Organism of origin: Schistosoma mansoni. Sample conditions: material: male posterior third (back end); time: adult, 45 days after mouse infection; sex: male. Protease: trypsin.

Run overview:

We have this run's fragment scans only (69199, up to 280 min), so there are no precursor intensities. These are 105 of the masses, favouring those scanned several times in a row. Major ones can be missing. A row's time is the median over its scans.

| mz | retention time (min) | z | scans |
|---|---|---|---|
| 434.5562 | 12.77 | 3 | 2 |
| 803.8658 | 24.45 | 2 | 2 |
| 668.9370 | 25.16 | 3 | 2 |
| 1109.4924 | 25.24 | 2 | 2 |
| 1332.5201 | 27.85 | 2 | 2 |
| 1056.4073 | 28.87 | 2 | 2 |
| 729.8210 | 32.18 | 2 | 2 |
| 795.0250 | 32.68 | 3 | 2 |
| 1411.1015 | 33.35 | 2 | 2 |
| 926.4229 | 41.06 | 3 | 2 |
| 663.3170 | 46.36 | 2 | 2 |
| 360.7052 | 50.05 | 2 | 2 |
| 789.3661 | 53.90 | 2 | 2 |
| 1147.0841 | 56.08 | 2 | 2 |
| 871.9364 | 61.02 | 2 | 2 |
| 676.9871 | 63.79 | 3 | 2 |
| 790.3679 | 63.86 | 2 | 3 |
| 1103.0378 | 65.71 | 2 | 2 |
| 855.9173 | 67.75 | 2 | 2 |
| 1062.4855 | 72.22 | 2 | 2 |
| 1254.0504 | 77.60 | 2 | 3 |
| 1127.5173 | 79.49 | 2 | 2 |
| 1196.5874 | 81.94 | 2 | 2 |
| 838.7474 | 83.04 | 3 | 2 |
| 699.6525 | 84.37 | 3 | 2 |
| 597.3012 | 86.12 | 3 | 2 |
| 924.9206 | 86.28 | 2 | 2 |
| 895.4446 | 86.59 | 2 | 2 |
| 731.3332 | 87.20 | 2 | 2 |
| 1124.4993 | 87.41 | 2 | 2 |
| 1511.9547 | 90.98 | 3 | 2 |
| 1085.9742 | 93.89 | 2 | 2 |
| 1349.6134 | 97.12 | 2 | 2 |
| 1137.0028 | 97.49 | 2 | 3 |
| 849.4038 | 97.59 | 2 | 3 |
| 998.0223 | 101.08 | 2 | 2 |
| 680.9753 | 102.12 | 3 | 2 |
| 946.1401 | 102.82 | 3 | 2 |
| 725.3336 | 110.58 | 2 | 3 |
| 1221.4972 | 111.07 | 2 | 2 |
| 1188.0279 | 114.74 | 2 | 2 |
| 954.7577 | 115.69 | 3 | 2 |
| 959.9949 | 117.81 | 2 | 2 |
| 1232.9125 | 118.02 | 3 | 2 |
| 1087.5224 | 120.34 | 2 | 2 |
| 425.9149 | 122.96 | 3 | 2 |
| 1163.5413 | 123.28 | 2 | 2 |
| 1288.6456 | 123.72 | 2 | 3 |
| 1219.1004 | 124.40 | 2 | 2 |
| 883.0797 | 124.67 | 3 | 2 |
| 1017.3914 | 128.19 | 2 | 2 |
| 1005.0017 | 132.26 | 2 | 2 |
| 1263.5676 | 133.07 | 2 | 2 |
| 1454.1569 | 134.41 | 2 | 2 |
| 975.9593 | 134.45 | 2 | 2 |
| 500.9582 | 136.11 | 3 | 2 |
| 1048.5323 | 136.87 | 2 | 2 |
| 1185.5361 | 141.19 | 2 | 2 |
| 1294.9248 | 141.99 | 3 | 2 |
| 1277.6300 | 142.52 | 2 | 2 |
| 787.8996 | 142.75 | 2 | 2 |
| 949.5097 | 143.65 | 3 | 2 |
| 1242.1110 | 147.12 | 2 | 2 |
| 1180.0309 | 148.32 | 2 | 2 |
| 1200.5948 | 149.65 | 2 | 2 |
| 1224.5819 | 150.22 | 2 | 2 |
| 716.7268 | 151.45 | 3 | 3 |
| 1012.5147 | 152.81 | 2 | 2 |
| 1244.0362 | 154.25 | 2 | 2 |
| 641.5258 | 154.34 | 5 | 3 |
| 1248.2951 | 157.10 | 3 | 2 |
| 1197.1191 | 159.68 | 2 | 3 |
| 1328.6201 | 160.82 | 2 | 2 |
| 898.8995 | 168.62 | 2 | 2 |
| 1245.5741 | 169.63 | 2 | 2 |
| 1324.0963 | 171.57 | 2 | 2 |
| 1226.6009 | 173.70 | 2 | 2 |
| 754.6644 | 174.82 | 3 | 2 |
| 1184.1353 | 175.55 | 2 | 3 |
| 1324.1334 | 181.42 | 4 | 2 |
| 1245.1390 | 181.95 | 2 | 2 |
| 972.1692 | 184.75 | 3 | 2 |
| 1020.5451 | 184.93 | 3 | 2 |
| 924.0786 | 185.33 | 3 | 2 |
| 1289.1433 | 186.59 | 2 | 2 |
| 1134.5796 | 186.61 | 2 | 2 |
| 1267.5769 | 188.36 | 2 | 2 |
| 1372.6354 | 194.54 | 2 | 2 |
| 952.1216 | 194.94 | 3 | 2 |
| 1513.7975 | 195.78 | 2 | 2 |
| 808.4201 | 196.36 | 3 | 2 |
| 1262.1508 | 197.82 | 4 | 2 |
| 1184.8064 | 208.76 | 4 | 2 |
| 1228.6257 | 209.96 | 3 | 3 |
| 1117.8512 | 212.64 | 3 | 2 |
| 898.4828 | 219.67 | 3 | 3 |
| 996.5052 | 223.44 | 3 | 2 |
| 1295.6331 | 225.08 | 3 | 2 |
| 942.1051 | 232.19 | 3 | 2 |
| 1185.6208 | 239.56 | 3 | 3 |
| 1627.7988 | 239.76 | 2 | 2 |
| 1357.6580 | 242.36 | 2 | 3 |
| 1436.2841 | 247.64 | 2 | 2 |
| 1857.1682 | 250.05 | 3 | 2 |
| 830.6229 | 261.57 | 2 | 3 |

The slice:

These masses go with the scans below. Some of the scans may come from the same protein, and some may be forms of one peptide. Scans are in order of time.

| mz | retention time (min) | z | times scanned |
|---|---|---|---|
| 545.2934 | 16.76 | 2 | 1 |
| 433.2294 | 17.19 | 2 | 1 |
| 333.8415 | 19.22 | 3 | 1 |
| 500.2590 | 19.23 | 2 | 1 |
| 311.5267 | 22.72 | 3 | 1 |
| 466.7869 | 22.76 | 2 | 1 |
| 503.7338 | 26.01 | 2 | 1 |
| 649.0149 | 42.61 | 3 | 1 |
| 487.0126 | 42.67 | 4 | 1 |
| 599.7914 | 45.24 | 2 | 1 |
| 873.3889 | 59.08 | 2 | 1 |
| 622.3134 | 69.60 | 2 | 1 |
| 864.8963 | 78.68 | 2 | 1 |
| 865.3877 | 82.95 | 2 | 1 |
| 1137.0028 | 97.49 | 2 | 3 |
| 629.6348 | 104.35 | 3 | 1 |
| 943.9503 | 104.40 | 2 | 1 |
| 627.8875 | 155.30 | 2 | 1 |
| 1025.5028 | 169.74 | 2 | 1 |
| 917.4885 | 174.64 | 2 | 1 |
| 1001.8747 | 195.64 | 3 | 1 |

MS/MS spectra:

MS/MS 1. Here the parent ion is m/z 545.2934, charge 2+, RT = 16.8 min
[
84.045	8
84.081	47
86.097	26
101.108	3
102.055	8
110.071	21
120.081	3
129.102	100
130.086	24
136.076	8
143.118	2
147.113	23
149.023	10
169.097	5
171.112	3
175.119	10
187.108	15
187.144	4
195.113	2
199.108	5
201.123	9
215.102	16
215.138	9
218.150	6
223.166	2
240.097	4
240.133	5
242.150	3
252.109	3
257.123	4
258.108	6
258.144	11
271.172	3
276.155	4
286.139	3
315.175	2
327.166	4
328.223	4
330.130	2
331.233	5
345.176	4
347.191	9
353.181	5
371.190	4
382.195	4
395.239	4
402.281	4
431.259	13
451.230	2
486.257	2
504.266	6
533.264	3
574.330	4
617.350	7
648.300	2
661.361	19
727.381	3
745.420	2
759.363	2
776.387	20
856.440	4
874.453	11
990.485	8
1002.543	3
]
Best hit: TIEKNIDEK (70%)
Labelled peaks: Imm-E-H2O 84.045, Imm-K-NH3 84.081, Imm-L/I 86.097, Imm-K 101.108, Imm-E 102.055, y(1)-H2O 129.102, y(1)-NH3 130.086, y(1) 147.113, a(2) 187.144, b(2) 215.138, y(2)-H2O 258.144, y(2) 276.155, y(4)-H2O 486.257, y(4) 504.266

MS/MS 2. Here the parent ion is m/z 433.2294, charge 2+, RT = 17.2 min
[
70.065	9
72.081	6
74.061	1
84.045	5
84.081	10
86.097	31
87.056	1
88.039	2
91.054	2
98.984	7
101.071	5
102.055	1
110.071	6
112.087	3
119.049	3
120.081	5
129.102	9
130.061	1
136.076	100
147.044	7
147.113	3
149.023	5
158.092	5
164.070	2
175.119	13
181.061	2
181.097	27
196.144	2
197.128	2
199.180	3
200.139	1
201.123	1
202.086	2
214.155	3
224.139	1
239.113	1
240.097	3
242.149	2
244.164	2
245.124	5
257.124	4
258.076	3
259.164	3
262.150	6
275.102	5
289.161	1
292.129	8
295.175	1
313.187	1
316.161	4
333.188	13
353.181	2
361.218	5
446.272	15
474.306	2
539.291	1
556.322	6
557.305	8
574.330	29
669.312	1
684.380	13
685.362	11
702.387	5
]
Best hit: YQQLASR (99%)
Labelled peaks: Imm-Q-NH3 84.045, Imm-L/I 86.097, Imm-Q 101.071, Imm-R-NH3 112.087, Imm-Y 136.076, y(1)-NH3 158.092, y(1) 175.119, internal QL-CO 214.155, internal QL 242.149, y(2)-NH3 245.124, internal QQ 257.124, y(2) 262.150, b(2)-NH3 275.102, b(2) 292.129, internal QLA 313.187, y(3)-NH3 316.161, y(3) 333.188, y(4) 446.272, y(5)-H2O 556.322, y(5)-NH3 557.305, y(5) 574.330, y(6)-H2O 684.380, y(6)-NH3 685.362, y(6) 702.387

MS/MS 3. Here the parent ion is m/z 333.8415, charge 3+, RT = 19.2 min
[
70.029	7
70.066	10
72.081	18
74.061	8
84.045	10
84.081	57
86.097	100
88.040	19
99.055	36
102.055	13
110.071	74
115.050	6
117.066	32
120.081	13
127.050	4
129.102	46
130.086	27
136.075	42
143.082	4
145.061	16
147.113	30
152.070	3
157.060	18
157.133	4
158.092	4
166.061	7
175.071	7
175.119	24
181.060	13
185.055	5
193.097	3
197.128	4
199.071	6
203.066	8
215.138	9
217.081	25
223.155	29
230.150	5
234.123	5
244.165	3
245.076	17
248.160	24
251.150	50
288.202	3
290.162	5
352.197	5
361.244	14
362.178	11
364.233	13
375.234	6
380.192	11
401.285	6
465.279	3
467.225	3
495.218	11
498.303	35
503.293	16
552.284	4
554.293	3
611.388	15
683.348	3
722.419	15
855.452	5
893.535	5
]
Best hit: GSDEIHITK (99%)
Labelled peaks: y(1)++ 74.061, Imm-E-H2O 84.045, Imm-K-NH3 84.081, Imm-L/I 86.097, Imm-D 88.040, Imm-E 102.055, Imm-H 110.071, a(2) 117.066, b(2)-H2O 127.050, y(1)-H2O 129.102, y(1)-NH3 130.086, b(2) 145.061, y(1) 147.113, y(2)-H2O 230.150, y(2) 248.160, internal HIT 352.197, y(3) 361.244, internal IHI 364.233, internal EIH 380.192, internal IHIT 465.279, internal DEIH 495.218, y(4) 498.303, y(5) 611.388, y(6)-H2O 722.419, y(7) 855.452

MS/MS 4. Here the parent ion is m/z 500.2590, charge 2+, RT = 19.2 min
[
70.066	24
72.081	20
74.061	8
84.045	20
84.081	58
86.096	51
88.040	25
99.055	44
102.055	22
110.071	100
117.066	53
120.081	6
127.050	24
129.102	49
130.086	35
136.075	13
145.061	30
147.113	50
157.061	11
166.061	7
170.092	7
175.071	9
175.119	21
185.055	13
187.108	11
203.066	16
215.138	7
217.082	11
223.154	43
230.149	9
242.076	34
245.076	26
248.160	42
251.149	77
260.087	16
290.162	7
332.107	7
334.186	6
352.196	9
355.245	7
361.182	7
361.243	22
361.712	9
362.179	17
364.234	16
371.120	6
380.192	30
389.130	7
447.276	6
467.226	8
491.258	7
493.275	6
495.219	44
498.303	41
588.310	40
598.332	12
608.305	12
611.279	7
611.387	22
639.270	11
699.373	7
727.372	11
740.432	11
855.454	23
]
Same neutral mass as scan 3, at another charge and at about the same time. Recurring here: scan 3's b(2), y(1), y(2), y(3), y(4), y(5) and y(7).
Best hit: GSDEIHITK (99%)
Labelled peaks: Imm-T 74.061, Imm-E-H2O 84.045, Imm-K-NH3 84.081, Imm-L/I 86.096, Imm-D 88.040, Imm-E 102.055, Imm-H 110.071, a(2) 117.066, b(2)-H2O 127.050, y(1)-H2O 129.102, y(1)-NH3 130.086, b(2) 145.061, y(1) 147.113, internal SD-CO 175.071, internal SD-H2O 185.055, internal SD 203.066, internal IT 215.138, internal DE-CO 217.082, internal IH-CO 223.154, y(2)-H2O 230.149, b(3)-H2O 242.076, internal DE 245.076, y(2) 248.160, internal IH 251.149, b(3) 260.087, internal SDE 332.107, internal HIT-H2O 334.186, internal HIT 352.196, y(3) 361.243, y(6)-H2O++ 361.712, internal EIH-H2O 362.179, internal IHI 364.234, b(4)-H2O 371.120, internal EIH 380.192, b(4) 389.130, internal EIHI 493.275, internal DEIH 495.219, y(4) 498.303, a(6) 611.279, y(5) 611.387, b(6) 639.270, y(6) 740.432, y(7) 855.454
Likely co-fragmented peptide: RVVENEADPTQSR (3+), giving y(1) 175.119, b(3) 355.245, y(4) 491.258, y(5) 588.310, b(5) 598.332, b(6) 727.372

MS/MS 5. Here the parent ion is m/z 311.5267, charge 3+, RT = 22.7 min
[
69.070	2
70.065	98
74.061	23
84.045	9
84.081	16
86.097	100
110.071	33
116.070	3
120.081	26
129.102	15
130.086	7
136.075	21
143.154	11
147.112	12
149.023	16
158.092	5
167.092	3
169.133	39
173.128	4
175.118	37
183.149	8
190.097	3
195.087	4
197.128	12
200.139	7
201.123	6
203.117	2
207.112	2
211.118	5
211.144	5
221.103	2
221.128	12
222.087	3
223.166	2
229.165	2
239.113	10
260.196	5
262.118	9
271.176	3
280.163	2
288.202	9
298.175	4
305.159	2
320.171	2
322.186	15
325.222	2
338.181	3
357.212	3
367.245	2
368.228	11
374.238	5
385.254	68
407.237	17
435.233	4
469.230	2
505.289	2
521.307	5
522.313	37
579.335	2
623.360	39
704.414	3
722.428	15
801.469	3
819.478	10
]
Best hit: LPVTHPIR (99%)
Labelled peaks: Imm-P 70.065, Imm-T 74.061, Imm-L/I 86.097, Imm-H 110.071, y(1)-NH3 158.092, internal PV-CO 169.133, internal VT-CO 173.128, y(1) 175.118, a(2) 183.149, internal PV 197.128, internal VT 201.123, internal TH-CO 211.118, b(2) 211.144, internal TH-H2O 221.103, internal TH 239.113, y(2)-NH3 271.176, internal PVT-H2O 280.163, y(2) 288.202, internal PVT 298.175, internal VTH-H2O 320.171, internal VTH 338.181, y(3)-H2O 367.245, y(3)-NH3 368.228, y(3) 385.254, internal PVTH 435.233, y(4)-NH3 505.289, y(4) 522.313, y(5) 623.360, y(6)-H2O 704.414, y(6) 722.428, y(7)-H2O 801.469, y(7) 819.478

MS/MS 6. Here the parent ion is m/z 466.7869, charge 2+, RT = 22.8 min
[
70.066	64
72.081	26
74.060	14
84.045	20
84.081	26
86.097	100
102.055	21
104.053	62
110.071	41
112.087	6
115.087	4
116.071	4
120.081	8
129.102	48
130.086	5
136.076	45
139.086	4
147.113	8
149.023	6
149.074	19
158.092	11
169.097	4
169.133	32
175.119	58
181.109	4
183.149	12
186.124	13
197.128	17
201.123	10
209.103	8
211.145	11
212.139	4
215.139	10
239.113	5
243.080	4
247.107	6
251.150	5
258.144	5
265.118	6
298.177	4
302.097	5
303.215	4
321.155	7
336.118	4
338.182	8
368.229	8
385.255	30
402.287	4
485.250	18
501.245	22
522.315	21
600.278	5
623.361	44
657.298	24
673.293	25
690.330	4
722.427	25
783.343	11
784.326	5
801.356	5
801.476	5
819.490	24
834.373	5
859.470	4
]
Same neutral mass as scan 5, at another charge and at about the same time. Recurring here: scan 5's b(2), y(1), y(3), y(4), y(5), y(6) and y(7).
Best hit: LPVTHPIR (99%)
Labelled peaks: Imm-P 70.066, Imm-V 72.081, Imm-T 74.060, Imm-L/I 86.097, Imm-H 110.071, Imm-R-NH3 112.087, y(1)-NH3 158.092, internal PV-CO 169.133, y(1) 175.119, a(2) 183.149, internal PV 197.128, internal VT 201.123, b(2) 211.145, internal TH 239.113, internal PVT 298.177, internal VTH 338.182, y(3)-NH3 368.229, y(3) 385.255, y(4) 522.315, y(5) 623.361, y(6) 722.427, y(7)-H2O 801.476, y(7) 819.490

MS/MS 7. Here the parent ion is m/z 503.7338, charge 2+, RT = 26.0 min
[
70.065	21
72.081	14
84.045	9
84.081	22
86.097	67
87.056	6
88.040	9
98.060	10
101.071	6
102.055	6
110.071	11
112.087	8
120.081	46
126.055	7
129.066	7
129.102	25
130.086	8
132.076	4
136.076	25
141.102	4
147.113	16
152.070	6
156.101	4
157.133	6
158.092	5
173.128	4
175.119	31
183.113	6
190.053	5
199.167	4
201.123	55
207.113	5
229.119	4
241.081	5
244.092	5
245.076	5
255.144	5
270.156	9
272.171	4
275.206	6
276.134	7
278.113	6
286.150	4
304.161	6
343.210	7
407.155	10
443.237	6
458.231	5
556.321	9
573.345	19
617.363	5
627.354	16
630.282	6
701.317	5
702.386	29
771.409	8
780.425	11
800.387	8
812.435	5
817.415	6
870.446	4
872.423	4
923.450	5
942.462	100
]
Best hit: (ac)-M(ox)DELRER (99%)
Labelled peaks: Imm-E-H2O 84.045, Imm-L/I 86.097, Imm-D 88.040, Imm-E 102.055, Imm-R-NH3 112.087, y(1)-NH3 158.092, y(1) 175.119, b(1) 190.053, b(2)-CH4SO 241.081, y(2)-H2O 286.150, y(2) 304.161, y(3)-NH3 443.237, y(4)-NH3 556.321, y(4) 573.345, y(5) 702.386, y(6)-NH3 800.387, y(6) 817.415

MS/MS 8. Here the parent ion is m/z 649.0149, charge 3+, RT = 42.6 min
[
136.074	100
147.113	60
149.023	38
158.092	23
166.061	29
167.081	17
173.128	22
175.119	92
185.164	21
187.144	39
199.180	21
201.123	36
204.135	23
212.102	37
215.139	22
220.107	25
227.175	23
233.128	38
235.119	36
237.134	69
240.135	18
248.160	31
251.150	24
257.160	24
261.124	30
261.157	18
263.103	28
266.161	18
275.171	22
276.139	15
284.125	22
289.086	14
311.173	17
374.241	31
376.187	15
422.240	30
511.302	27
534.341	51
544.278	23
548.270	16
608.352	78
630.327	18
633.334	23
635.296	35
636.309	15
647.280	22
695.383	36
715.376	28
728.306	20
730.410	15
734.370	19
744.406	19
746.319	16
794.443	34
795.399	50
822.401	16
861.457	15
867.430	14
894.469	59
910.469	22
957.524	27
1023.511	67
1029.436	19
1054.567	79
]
Best hit: VHKPNVSEPYVSPHLNK (99%)
Labelled peaks: Imm-Y 136.074, y(1) 147.113, b(2) 237.134, y(2) 261.157, internal PNV 311.173, y(3) 374.241, y(4) 511.302, internal PYVSP 544.278, y(5) 608.352, y(6) 695.383, b(7)-H2O 744.406, y(7) 794.443, y(8) 957.524, y(9) 1054.567

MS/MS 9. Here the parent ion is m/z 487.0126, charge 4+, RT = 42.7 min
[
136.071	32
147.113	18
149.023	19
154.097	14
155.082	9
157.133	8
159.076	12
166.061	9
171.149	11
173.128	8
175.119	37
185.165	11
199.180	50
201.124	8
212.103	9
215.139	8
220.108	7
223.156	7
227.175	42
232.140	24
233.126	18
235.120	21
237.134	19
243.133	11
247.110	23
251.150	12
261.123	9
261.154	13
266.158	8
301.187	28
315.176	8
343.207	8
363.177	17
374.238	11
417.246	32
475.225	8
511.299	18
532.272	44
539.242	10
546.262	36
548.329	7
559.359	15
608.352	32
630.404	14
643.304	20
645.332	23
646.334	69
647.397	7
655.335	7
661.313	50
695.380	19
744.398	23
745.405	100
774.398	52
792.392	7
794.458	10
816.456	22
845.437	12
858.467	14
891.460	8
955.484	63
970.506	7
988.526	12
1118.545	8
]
Same neutral mass as scan 8, at another charge and at about the same time. Shared peaks include scan 8's b(2), y(1), y(2), y(3), y(4), y(5), y(6) and y(7).
Best hit: VHKPNVSEPYVSPHLNK (99%)
Labelled peaks: y(1) 147.113, b(2) 237.134, y(2) 261.154, y(3) 374.238, y(4) 511.299, y(5) 608.352, y(6) 695.380, b(7)-NH3 745.405, y(7) 794.458, b(8) 891.460, b(9)-H2O 970.506, b(9) 988.526
Likely co-fragmented peptide: LLVVAQDGR (2+), giving y(1) 175.119, b(2) 227.175, y(2) 232.140, y(4) 475.225, y(5) 546.262, y(6) 645.332, y(7) 744.398

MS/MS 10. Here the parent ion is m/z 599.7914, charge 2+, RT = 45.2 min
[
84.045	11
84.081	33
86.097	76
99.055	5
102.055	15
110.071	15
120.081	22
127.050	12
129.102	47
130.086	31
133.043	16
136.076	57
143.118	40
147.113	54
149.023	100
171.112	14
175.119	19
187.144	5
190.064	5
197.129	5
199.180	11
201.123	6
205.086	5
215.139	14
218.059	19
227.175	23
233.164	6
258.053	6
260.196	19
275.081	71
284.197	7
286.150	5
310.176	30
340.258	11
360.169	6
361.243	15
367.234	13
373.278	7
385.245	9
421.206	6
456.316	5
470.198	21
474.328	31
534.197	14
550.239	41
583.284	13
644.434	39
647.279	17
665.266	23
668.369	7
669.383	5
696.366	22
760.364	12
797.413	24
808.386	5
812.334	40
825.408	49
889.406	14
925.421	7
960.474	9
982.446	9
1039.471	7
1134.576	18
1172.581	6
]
Best hit: RM(ox)DDLLEYK (99%)
Labelled peaks: Imm-E-H2O 84.045, Imm-K-NH3 84.081, Imm-L/I 86.097, Imm-E 102.055, y(1)-H2O 129.102, y(1)-NH3 130.086, Imm-Y 136.076, y(1) 147.113, y(2) 310.176, y(3)-H2O 421.206, b(4)-CH4SO 470.198, b(4) 534.197, b(5)-CH4SO 583.284, b(5) 647.279, b(6)-CH4SO 696.366, b(6) 760.364, b(7)-CH4SO 825.408, b(7) 889.406
Likely co-fragmented peptide: C(cam)GGLFDSC(cam)QR (2+), giving y(1) 175.119, b(2) 218.059, b(3) 275.081, y(4) 550.239, y(5) 665.266, y(6) 812.334, y(7) 925.421

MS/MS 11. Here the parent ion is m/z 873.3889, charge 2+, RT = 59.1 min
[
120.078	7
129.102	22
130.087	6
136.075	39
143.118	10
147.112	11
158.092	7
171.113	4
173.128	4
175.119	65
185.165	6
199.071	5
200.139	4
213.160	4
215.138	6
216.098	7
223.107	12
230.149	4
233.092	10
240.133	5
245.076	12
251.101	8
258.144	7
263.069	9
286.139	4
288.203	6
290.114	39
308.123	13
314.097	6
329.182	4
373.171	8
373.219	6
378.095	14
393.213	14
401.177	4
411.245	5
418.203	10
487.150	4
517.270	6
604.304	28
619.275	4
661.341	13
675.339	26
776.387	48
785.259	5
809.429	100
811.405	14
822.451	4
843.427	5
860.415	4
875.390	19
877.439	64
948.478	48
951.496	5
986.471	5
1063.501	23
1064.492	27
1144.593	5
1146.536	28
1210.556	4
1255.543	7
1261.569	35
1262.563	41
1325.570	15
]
Best hit: YSGIDM(ox)N(deam)ATTASVQDR (99%)
Labelled peaks: Imm-Y 136.075, internal GI-CO 143.118, y(1)-NH3 158.092, internal GI 171.113, y(1) 175.119, a(2) 223.107, b(2)-H2O 233.092, internal SGI-H2O 240.133, b(2) 251.101, internal SGI 258.144, internal DM(ox) 263.069, internal GID 286.139, b(3)-H2O 290.114, b(3) 308.123, internal SGID 373.171, internal DM(ox)N(deam) 378.095, y(3)-NH3 401.177, y(3) 418.203, y(4) 517.270, y(5) 604.304, b(6)-CH4SO 619.275, y(6) 675.339, y(7) 776.387, y(8)-NH3 860.415, y(8) 877.439, y(9) 948.478, y(10) 1063.501, y(11)-CH4SO 1146.536, y(11) 1210.556, y(12)-CH4SO 1261.569, y(12)-CH4SO 13C 1262.563, y(12) 1325.570

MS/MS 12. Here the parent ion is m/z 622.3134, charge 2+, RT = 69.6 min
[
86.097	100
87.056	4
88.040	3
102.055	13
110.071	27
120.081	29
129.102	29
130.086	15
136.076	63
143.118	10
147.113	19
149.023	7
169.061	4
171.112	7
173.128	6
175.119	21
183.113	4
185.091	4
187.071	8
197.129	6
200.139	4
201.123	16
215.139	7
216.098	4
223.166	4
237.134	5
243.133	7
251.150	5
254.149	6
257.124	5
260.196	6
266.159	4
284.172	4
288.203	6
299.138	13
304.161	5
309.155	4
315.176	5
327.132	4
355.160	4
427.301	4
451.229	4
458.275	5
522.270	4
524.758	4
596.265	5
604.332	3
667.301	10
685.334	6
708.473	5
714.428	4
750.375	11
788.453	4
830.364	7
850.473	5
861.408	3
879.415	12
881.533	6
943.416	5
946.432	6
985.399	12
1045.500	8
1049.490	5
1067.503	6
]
Best hit: YYEAIEGSALK (99%)
Labelled peaks: Imm-L/I 86.097, Imm-E 102.055, y(1)-H2O 129.102, y(1)-NH3 130.086, Imm-Y 136.076, y(1) 147.113, internal GSA 216.098, y(2) 260.196, a(2) 299.138, b(2) 327.132, y(6) 604.332, y(8) 788.453

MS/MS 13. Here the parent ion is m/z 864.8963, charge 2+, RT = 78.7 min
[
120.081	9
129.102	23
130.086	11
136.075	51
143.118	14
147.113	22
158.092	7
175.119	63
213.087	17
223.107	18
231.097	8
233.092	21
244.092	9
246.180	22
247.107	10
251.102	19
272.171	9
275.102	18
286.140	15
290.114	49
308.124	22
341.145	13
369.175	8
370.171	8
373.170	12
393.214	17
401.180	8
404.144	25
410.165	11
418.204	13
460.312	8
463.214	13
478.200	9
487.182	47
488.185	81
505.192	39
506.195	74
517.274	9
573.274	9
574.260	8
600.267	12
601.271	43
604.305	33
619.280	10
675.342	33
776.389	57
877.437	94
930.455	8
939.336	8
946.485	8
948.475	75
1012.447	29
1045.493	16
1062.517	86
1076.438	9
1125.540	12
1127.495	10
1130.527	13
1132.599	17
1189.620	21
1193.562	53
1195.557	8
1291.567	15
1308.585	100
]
Compared with scan 11, this peptide measures about 16.99 Da lighter. Recurring here: that scan's y(1), y(3), y(4), y(5), y(6), y(7), y(8) and y(9). Moved by the same mass: scan 11's y(11) to 1193.562, y(12) to 1308.585.
Best hit: YSGIDMNATTASVQDR (99%)
Labelled peaks: Imm-Y 136.075, y(1)-NH3 158.092, y(1) 175.119, a(2) 223.107, b(2)-H2O 233.092, internal QD 244.092, b(2) 251.102, internal GID 286.140, b(3)-H2O 290.114, b(3) 308.124, internal SGID 373.170, y(3)-NH3 401.180, y(3) 418.204, y(4) 517.274, y(5) 604.305, y(6) 675.342, y(7) 776.389, y(8) 877.437, y(9)-H2O 930.455, y(9) 948.475, y(10)-NH3 1045.493, y(10) 1062.517, y(11) 1193.562, y(12)-NH3 1291.567, y(12) 1308.585

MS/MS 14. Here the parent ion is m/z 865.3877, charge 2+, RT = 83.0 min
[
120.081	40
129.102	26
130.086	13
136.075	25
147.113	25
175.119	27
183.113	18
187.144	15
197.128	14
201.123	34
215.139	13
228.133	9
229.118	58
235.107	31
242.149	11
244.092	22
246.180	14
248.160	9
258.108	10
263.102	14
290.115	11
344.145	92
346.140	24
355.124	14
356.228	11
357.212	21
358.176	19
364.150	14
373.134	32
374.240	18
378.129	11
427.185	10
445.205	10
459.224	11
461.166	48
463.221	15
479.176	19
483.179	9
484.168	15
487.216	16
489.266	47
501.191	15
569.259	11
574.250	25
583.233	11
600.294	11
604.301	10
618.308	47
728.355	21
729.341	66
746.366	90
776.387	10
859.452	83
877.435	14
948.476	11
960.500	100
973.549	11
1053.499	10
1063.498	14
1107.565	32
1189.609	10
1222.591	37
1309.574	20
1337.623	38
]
Against scan 13, this peptide measures about 0.98 Da heavier. Shared peaks include scan 13's y(1), y(5), y(7), y(8) and y(9). Shifted by that mass: scan 13's y(10) to 1063.498, y(12) to 1309.574.
Best hit: YSGIDMN(deam)ATTASVQDR (90%)
Labelled peaks: Imm-Y 136.075, y(1) 175.119, b(3)-H2O 290.115, y(5) 604.301, y(7) 776.387, y(8) 877.435, y(9) 948.476, y(10) 1063.498, y(12) 1309.574

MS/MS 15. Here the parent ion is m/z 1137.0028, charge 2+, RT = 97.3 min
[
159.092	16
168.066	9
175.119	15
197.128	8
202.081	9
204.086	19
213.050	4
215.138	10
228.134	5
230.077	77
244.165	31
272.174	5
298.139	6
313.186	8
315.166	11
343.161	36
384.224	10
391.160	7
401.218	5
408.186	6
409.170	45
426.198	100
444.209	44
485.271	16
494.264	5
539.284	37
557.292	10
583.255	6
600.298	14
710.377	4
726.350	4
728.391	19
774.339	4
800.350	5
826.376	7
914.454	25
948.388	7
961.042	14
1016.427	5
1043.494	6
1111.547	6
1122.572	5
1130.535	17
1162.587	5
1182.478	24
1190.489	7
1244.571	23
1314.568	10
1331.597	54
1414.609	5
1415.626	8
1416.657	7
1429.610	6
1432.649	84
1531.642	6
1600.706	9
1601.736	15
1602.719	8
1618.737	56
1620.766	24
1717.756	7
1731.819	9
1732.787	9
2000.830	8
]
Best hit: DNLTLWTSNSEGEKDTAS(ph)PK (95%)
Labelled peaks: Imm-W 159.092, internal LT-H2O 197.128, a(2) 202.081, b(2)-NH3 213.050, internal LT 215.138, internal NL 228.134, b(2) 230.077, y(2) 244.165, y(3)-H3PO4 313.186, a(3) 315.166, b(3) 343.161, y(4)-H3PO4 384.224, internal TLW 401.218, b(4)-H2O 426.198, b(4) 444.209, y(5)-H3PO4 485.271, b(5)-H2O 539.284, b(5) 557.292, y(5) 583.255, y(6)-H3PO4 600.298, b(6)-NH3 726.350, y(7)-H3PO4 728.391, y(7) 826.376, y(9)-H3PO4 914.454, y(10)-H3PO4 1043.494, y(11)-H3PO4 1130.535, y(12)-H3PO4 1244.571, y(13)-H3PO4 1331.597, y(14)-H3PO4 1432.649, y(15)-H3PO4 1618.737, y(16)-H3PO4 1731.819

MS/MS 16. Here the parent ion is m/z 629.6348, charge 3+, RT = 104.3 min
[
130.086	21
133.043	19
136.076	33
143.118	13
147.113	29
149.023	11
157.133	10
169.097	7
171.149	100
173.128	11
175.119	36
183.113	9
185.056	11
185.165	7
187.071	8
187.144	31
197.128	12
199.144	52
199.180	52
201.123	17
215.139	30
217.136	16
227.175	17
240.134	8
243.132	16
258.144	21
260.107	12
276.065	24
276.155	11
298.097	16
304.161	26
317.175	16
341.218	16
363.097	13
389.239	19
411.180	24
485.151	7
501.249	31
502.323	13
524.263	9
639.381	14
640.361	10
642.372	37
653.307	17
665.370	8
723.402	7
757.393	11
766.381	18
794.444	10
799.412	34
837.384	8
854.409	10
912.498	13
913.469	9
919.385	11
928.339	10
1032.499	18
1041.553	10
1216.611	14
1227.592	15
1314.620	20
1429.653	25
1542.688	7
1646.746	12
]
Best hit: VVVC(cam)DSGEEIC(cam)HILEK (99%)
Labelled peaks: y(1)-NH3 130.086, Imm-C(cam) 133.043, y(1) 147.113, a(2) 171.149, b(2) 199.144, y(2)-H2O 258.144, y(2) 276.155, internal C(cam)DS 363.097, y(3) 389.239, internal IC(cam)H 411.180, y(4) 502.323, internal IC(cam)HI 524.263, y(5) 639.381, y(6) 799.412, y(7) 912.498, y(8) 1041.553, y(10) 1227.592, y(11) 1314.620, y(12) 1429.653

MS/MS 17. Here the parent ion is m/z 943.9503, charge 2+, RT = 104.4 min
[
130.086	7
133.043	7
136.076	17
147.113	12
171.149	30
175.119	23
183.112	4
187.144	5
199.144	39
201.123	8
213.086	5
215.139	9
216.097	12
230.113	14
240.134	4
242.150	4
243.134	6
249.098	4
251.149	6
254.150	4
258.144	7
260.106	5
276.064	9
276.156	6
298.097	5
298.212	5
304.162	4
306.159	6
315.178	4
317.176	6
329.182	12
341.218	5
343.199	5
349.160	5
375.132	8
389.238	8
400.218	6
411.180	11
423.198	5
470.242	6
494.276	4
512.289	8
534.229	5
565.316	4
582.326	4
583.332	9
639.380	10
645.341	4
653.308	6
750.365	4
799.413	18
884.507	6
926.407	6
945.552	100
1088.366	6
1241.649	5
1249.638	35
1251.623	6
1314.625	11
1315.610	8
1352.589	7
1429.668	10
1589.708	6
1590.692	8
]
Same neutral mass as scan 16, in a different charge state and at about the same time. Recurring here: scan 16's b(2), y(1), y(2), y(3), y(5), y(6), y(11) and y(12).
Best hit: VVVC(cam)DSGEEIC(cam)HILEK (99%)
Labelled peaks: y(1)-NH3 130.086, Imm-C(cam) 133.043, y(1) 147.113, a(2) 171.149, b(2) 199.144, y(2)-H2O 258.144, y(2) 276.156, b(3) 298.212, internal VC(cam)D 375.132, y(3) 389.238, internal IC(cam)H 411.180, y(5) 639.380, y(6) 799.413, y(11) 1314.625, y(12) 1429.668, y(13) 1589.708

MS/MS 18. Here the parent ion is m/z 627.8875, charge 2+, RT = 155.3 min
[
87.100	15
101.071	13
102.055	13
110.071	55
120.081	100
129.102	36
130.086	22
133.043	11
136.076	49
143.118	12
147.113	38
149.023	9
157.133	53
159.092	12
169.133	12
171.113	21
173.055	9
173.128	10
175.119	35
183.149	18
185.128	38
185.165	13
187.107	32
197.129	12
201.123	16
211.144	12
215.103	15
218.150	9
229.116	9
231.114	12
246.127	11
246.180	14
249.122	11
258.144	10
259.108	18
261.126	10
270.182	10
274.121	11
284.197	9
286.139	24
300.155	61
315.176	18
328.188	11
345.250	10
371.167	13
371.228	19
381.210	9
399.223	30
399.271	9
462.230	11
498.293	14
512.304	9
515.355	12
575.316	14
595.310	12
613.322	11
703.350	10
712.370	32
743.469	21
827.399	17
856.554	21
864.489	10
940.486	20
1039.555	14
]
Best hit: LADVLDLGLVVK (99%)
Labelled peaks: y(1)-H2O 129.102, y(1)-NH3 130.086, y(1) 147.113, a(2) 157.133, b(2) 185.128, y(2) 246.180, internal GLV 270.182, internal LGL 284.197, internal ADV 286.139, b(3) 300.155, internal DVL 328.188, y(3) 345.250, a(4) 371.228, b(4)-H2O 381.210, b(4) 399.223, b(5) 512.304, y(5) 515.355, y(7) 743.469, y(8) 856.554
Likely co-fragmented peptide: TPLM(ox)LC(cam)IVLDHLESAR (3+), giving y(1) 175.119, y(4) 462.230, y(5) 575.316, y(6) 712.370, y(7) 827.399, y(8) 940.486, y(9) 1039.555

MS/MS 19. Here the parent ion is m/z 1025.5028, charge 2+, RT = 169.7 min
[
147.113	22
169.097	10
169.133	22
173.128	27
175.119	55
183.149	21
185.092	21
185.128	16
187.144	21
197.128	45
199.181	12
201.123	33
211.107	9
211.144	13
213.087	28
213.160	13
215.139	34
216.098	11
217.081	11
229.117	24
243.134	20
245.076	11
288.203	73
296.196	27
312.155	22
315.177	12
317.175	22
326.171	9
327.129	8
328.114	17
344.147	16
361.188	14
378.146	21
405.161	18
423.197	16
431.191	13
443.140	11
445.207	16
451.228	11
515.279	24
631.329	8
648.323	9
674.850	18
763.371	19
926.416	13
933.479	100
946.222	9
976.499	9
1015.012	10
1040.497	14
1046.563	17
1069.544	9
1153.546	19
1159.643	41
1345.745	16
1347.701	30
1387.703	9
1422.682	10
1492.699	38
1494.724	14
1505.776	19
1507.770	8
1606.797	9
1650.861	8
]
Best hit: AMIEIATNTETELTVEER (60%)
Labelled peaks: y(1) 175.119, b(4) 445.207, y(8) 976.499, y(13) 1492.699

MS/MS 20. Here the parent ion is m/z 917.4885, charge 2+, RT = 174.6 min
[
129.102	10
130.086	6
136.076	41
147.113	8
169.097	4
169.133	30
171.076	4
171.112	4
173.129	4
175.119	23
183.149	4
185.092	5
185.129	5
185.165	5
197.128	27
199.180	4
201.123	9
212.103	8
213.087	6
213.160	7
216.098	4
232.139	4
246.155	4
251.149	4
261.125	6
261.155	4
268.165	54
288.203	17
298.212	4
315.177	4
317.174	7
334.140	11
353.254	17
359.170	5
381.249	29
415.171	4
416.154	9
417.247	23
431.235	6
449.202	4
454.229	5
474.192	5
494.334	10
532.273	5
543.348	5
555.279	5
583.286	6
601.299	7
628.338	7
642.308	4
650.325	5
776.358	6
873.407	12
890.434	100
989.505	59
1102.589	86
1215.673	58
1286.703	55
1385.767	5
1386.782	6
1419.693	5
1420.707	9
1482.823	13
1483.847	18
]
Best hit: STYPVAIIVPNFDELR (99%)
Labelled peaks: Imm-Y 136.076, internal PV-CO 169.133, b(2)-H2O 171.076, internal VA 171.112, y(1) 175.119, internal AI 185.129, internal IV-CO 185.165, internal PV 197.128, internal PN 212.103, internal IV 213.160, internal YP 261.125, internal PVA 268.165, y(2) 288.203, internal AII 298.212, b(3)-H2O 334.140, internal PNF 359.170, internal PVAI 381.249, y(3) 417.247, b(4) 449.202, internal PVAII 494.334, y(4) 532.273, b(6)-H2O 601.299, y(6)-NH3 776.358, y(7)-NH3 873.407, y(7) 890.434, y(8) 989.505, y(9) 1102.589, y(10) 1215.673, y(11) 1286.703, y(12) 1385.767, y(12) 13C 1386.782, y(13) 1482.823

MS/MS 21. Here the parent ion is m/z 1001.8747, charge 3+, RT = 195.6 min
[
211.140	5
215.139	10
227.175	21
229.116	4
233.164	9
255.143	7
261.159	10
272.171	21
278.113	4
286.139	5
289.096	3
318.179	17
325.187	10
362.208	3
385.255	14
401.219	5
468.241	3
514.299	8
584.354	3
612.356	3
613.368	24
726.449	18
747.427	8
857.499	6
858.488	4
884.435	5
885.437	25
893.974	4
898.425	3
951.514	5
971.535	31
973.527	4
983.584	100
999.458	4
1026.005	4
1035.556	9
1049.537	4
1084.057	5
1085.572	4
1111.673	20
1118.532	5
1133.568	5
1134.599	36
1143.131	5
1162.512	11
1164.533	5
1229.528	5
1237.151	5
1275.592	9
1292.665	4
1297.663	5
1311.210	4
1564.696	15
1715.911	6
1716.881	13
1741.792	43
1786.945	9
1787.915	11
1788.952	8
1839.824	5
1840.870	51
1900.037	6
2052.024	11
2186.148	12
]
Best hit: IGFLTSTVDGLLADC(cam)ESLKPTVLTTVPR (90%)
Labelled peaks: y(2)-NH3 255.143, y(2) 272.171, internal DGL 286.139, b(3) 318.179, internal FLT 362.208, b(5)-H2O 514.299, y(16)++ 893.974, y(9) 983.584, y(19)++ 1035.556, y(20)-H2O++ 1084.057, y(10) 1111.673, y(15) 1715.911, y(16) 1786.945, y(17) 1900.037

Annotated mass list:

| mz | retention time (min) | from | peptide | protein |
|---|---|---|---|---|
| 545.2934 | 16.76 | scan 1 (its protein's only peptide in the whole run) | TIEKNIDEK (uncertain) | Putative thymidylate synthase (A0A3Q0KMG0), if the peptide is right (rests on one peptide) |
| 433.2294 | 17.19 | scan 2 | YQQLASR | Uncharacterized protein (A0A3Q0KRF9) |
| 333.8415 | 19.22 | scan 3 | GSDEIHITK | 14-3-3 epsilon 2 (Q95W36) |
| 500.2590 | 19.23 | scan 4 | GSDEIHITK | 14-3-3 epsilon 2 (Q95W36) |
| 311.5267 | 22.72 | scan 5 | LPVTHPIR | 14-3-3 epsilon 2 (Q95W36) |
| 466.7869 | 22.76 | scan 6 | LPVTHPIR | 14-3-3 epsilon 2 (Q95W36) |
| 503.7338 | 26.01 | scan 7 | (ac)-M(ox)DELRER | 14-3-3 epsilon 2 (Q95W36) |
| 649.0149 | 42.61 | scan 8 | VHKPNVSEPYVSPHLNK | long-chain-fatty-acid--CoA ligase (A0A3Q0KV18) |
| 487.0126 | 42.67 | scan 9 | VHKPNVSEPYVSPHLNK | long-chain-fatty-acid--CoA ligase (A0A3Q0KV18) |
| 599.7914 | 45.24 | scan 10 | RM(ox)DDLLEYK | Uncharacterized protein (A0A3Q0KRF9) |
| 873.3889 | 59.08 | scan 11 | YSGIDM(ox)N(deam)ATTASVQDR | Uncharacterized protein (A0A3Q0KRF9) |
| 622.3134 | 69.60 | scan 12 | YYEAIEGSALK | long-chain-fatty-acid--CoA ligase (A0A3Q0KV18) |
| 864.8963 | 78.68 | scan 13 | YSGIDMNATTASVQDR | Uncharacterized protein (A0A3Q0KRF9) |
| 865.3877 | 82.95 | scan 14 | YSGIDMN(deam)ATTASVQDR | Uncharacterized protein (A0A3Q0KRF9) |
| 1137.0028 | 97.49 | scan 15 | DNLTLWTSNSEGEKDTAS(ph)PK | 14-3-3 epsilon 2 (Q95W36) |
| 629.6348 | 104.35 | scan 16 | VVVC(cam)DSGEEIC(cam)HILEK | long-chain-fatty-acid--CoA ligase (A0A3Q0KV18) |
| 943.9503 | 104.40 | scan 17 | VVVC(cam)DSGEEIC(cam)HILEK | long-chain-fatty-acid--CoA ligase (A0A3Q0KV18) |
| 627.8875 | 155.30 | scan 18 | LADVLDLGLVVK | long-chain-fatty-acid--CoA ligase (A0A3Q0KV18) |
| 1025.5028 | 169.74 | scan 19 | AMIEIATNTETELTVEER (uncertain) | 14-3-3 epsilon 2 (Q95W36), if the peptide is right |
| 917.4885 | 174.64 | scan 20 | STYPVAIIVPNFDELR | long-chain-fatty-acid--CoA ligase (A0A3Q0KV18) |
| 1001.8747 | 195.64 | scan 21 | IGFLTSTVDGLLADC(cam)ESLKPTVLTTVPR | long-chain-fatty-acid--CoA ligase (A0A3Q0KV18) |

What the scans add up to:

- Scans 2, 10, 11, 13 and 14: 3 peptides of Uncharacterized protein (A0A3Q0KRF9). These scans cover residues 337-345, 376-391 and 396-402 of its 408 residues.
- Scans 3, 4, 5, 6, 7 and 15: 4 peptides of 14-3-3 epsilon 2 (Q95W36). These scans cover residues 1-7, 76-84, 163-170 and 226-245 of its 249 residues. Scan 19 may belong here too.
- Scans 8, 9, 12, 16, 17, 18, 20 and 21: 6 peptides of long-chain-fatty-acid--CoA ligase (A0A3Q0KV18). These scans cover residues 18-34, 171-186, 311-338, 347-357, 462-473 and 566-581 of its 678 residues.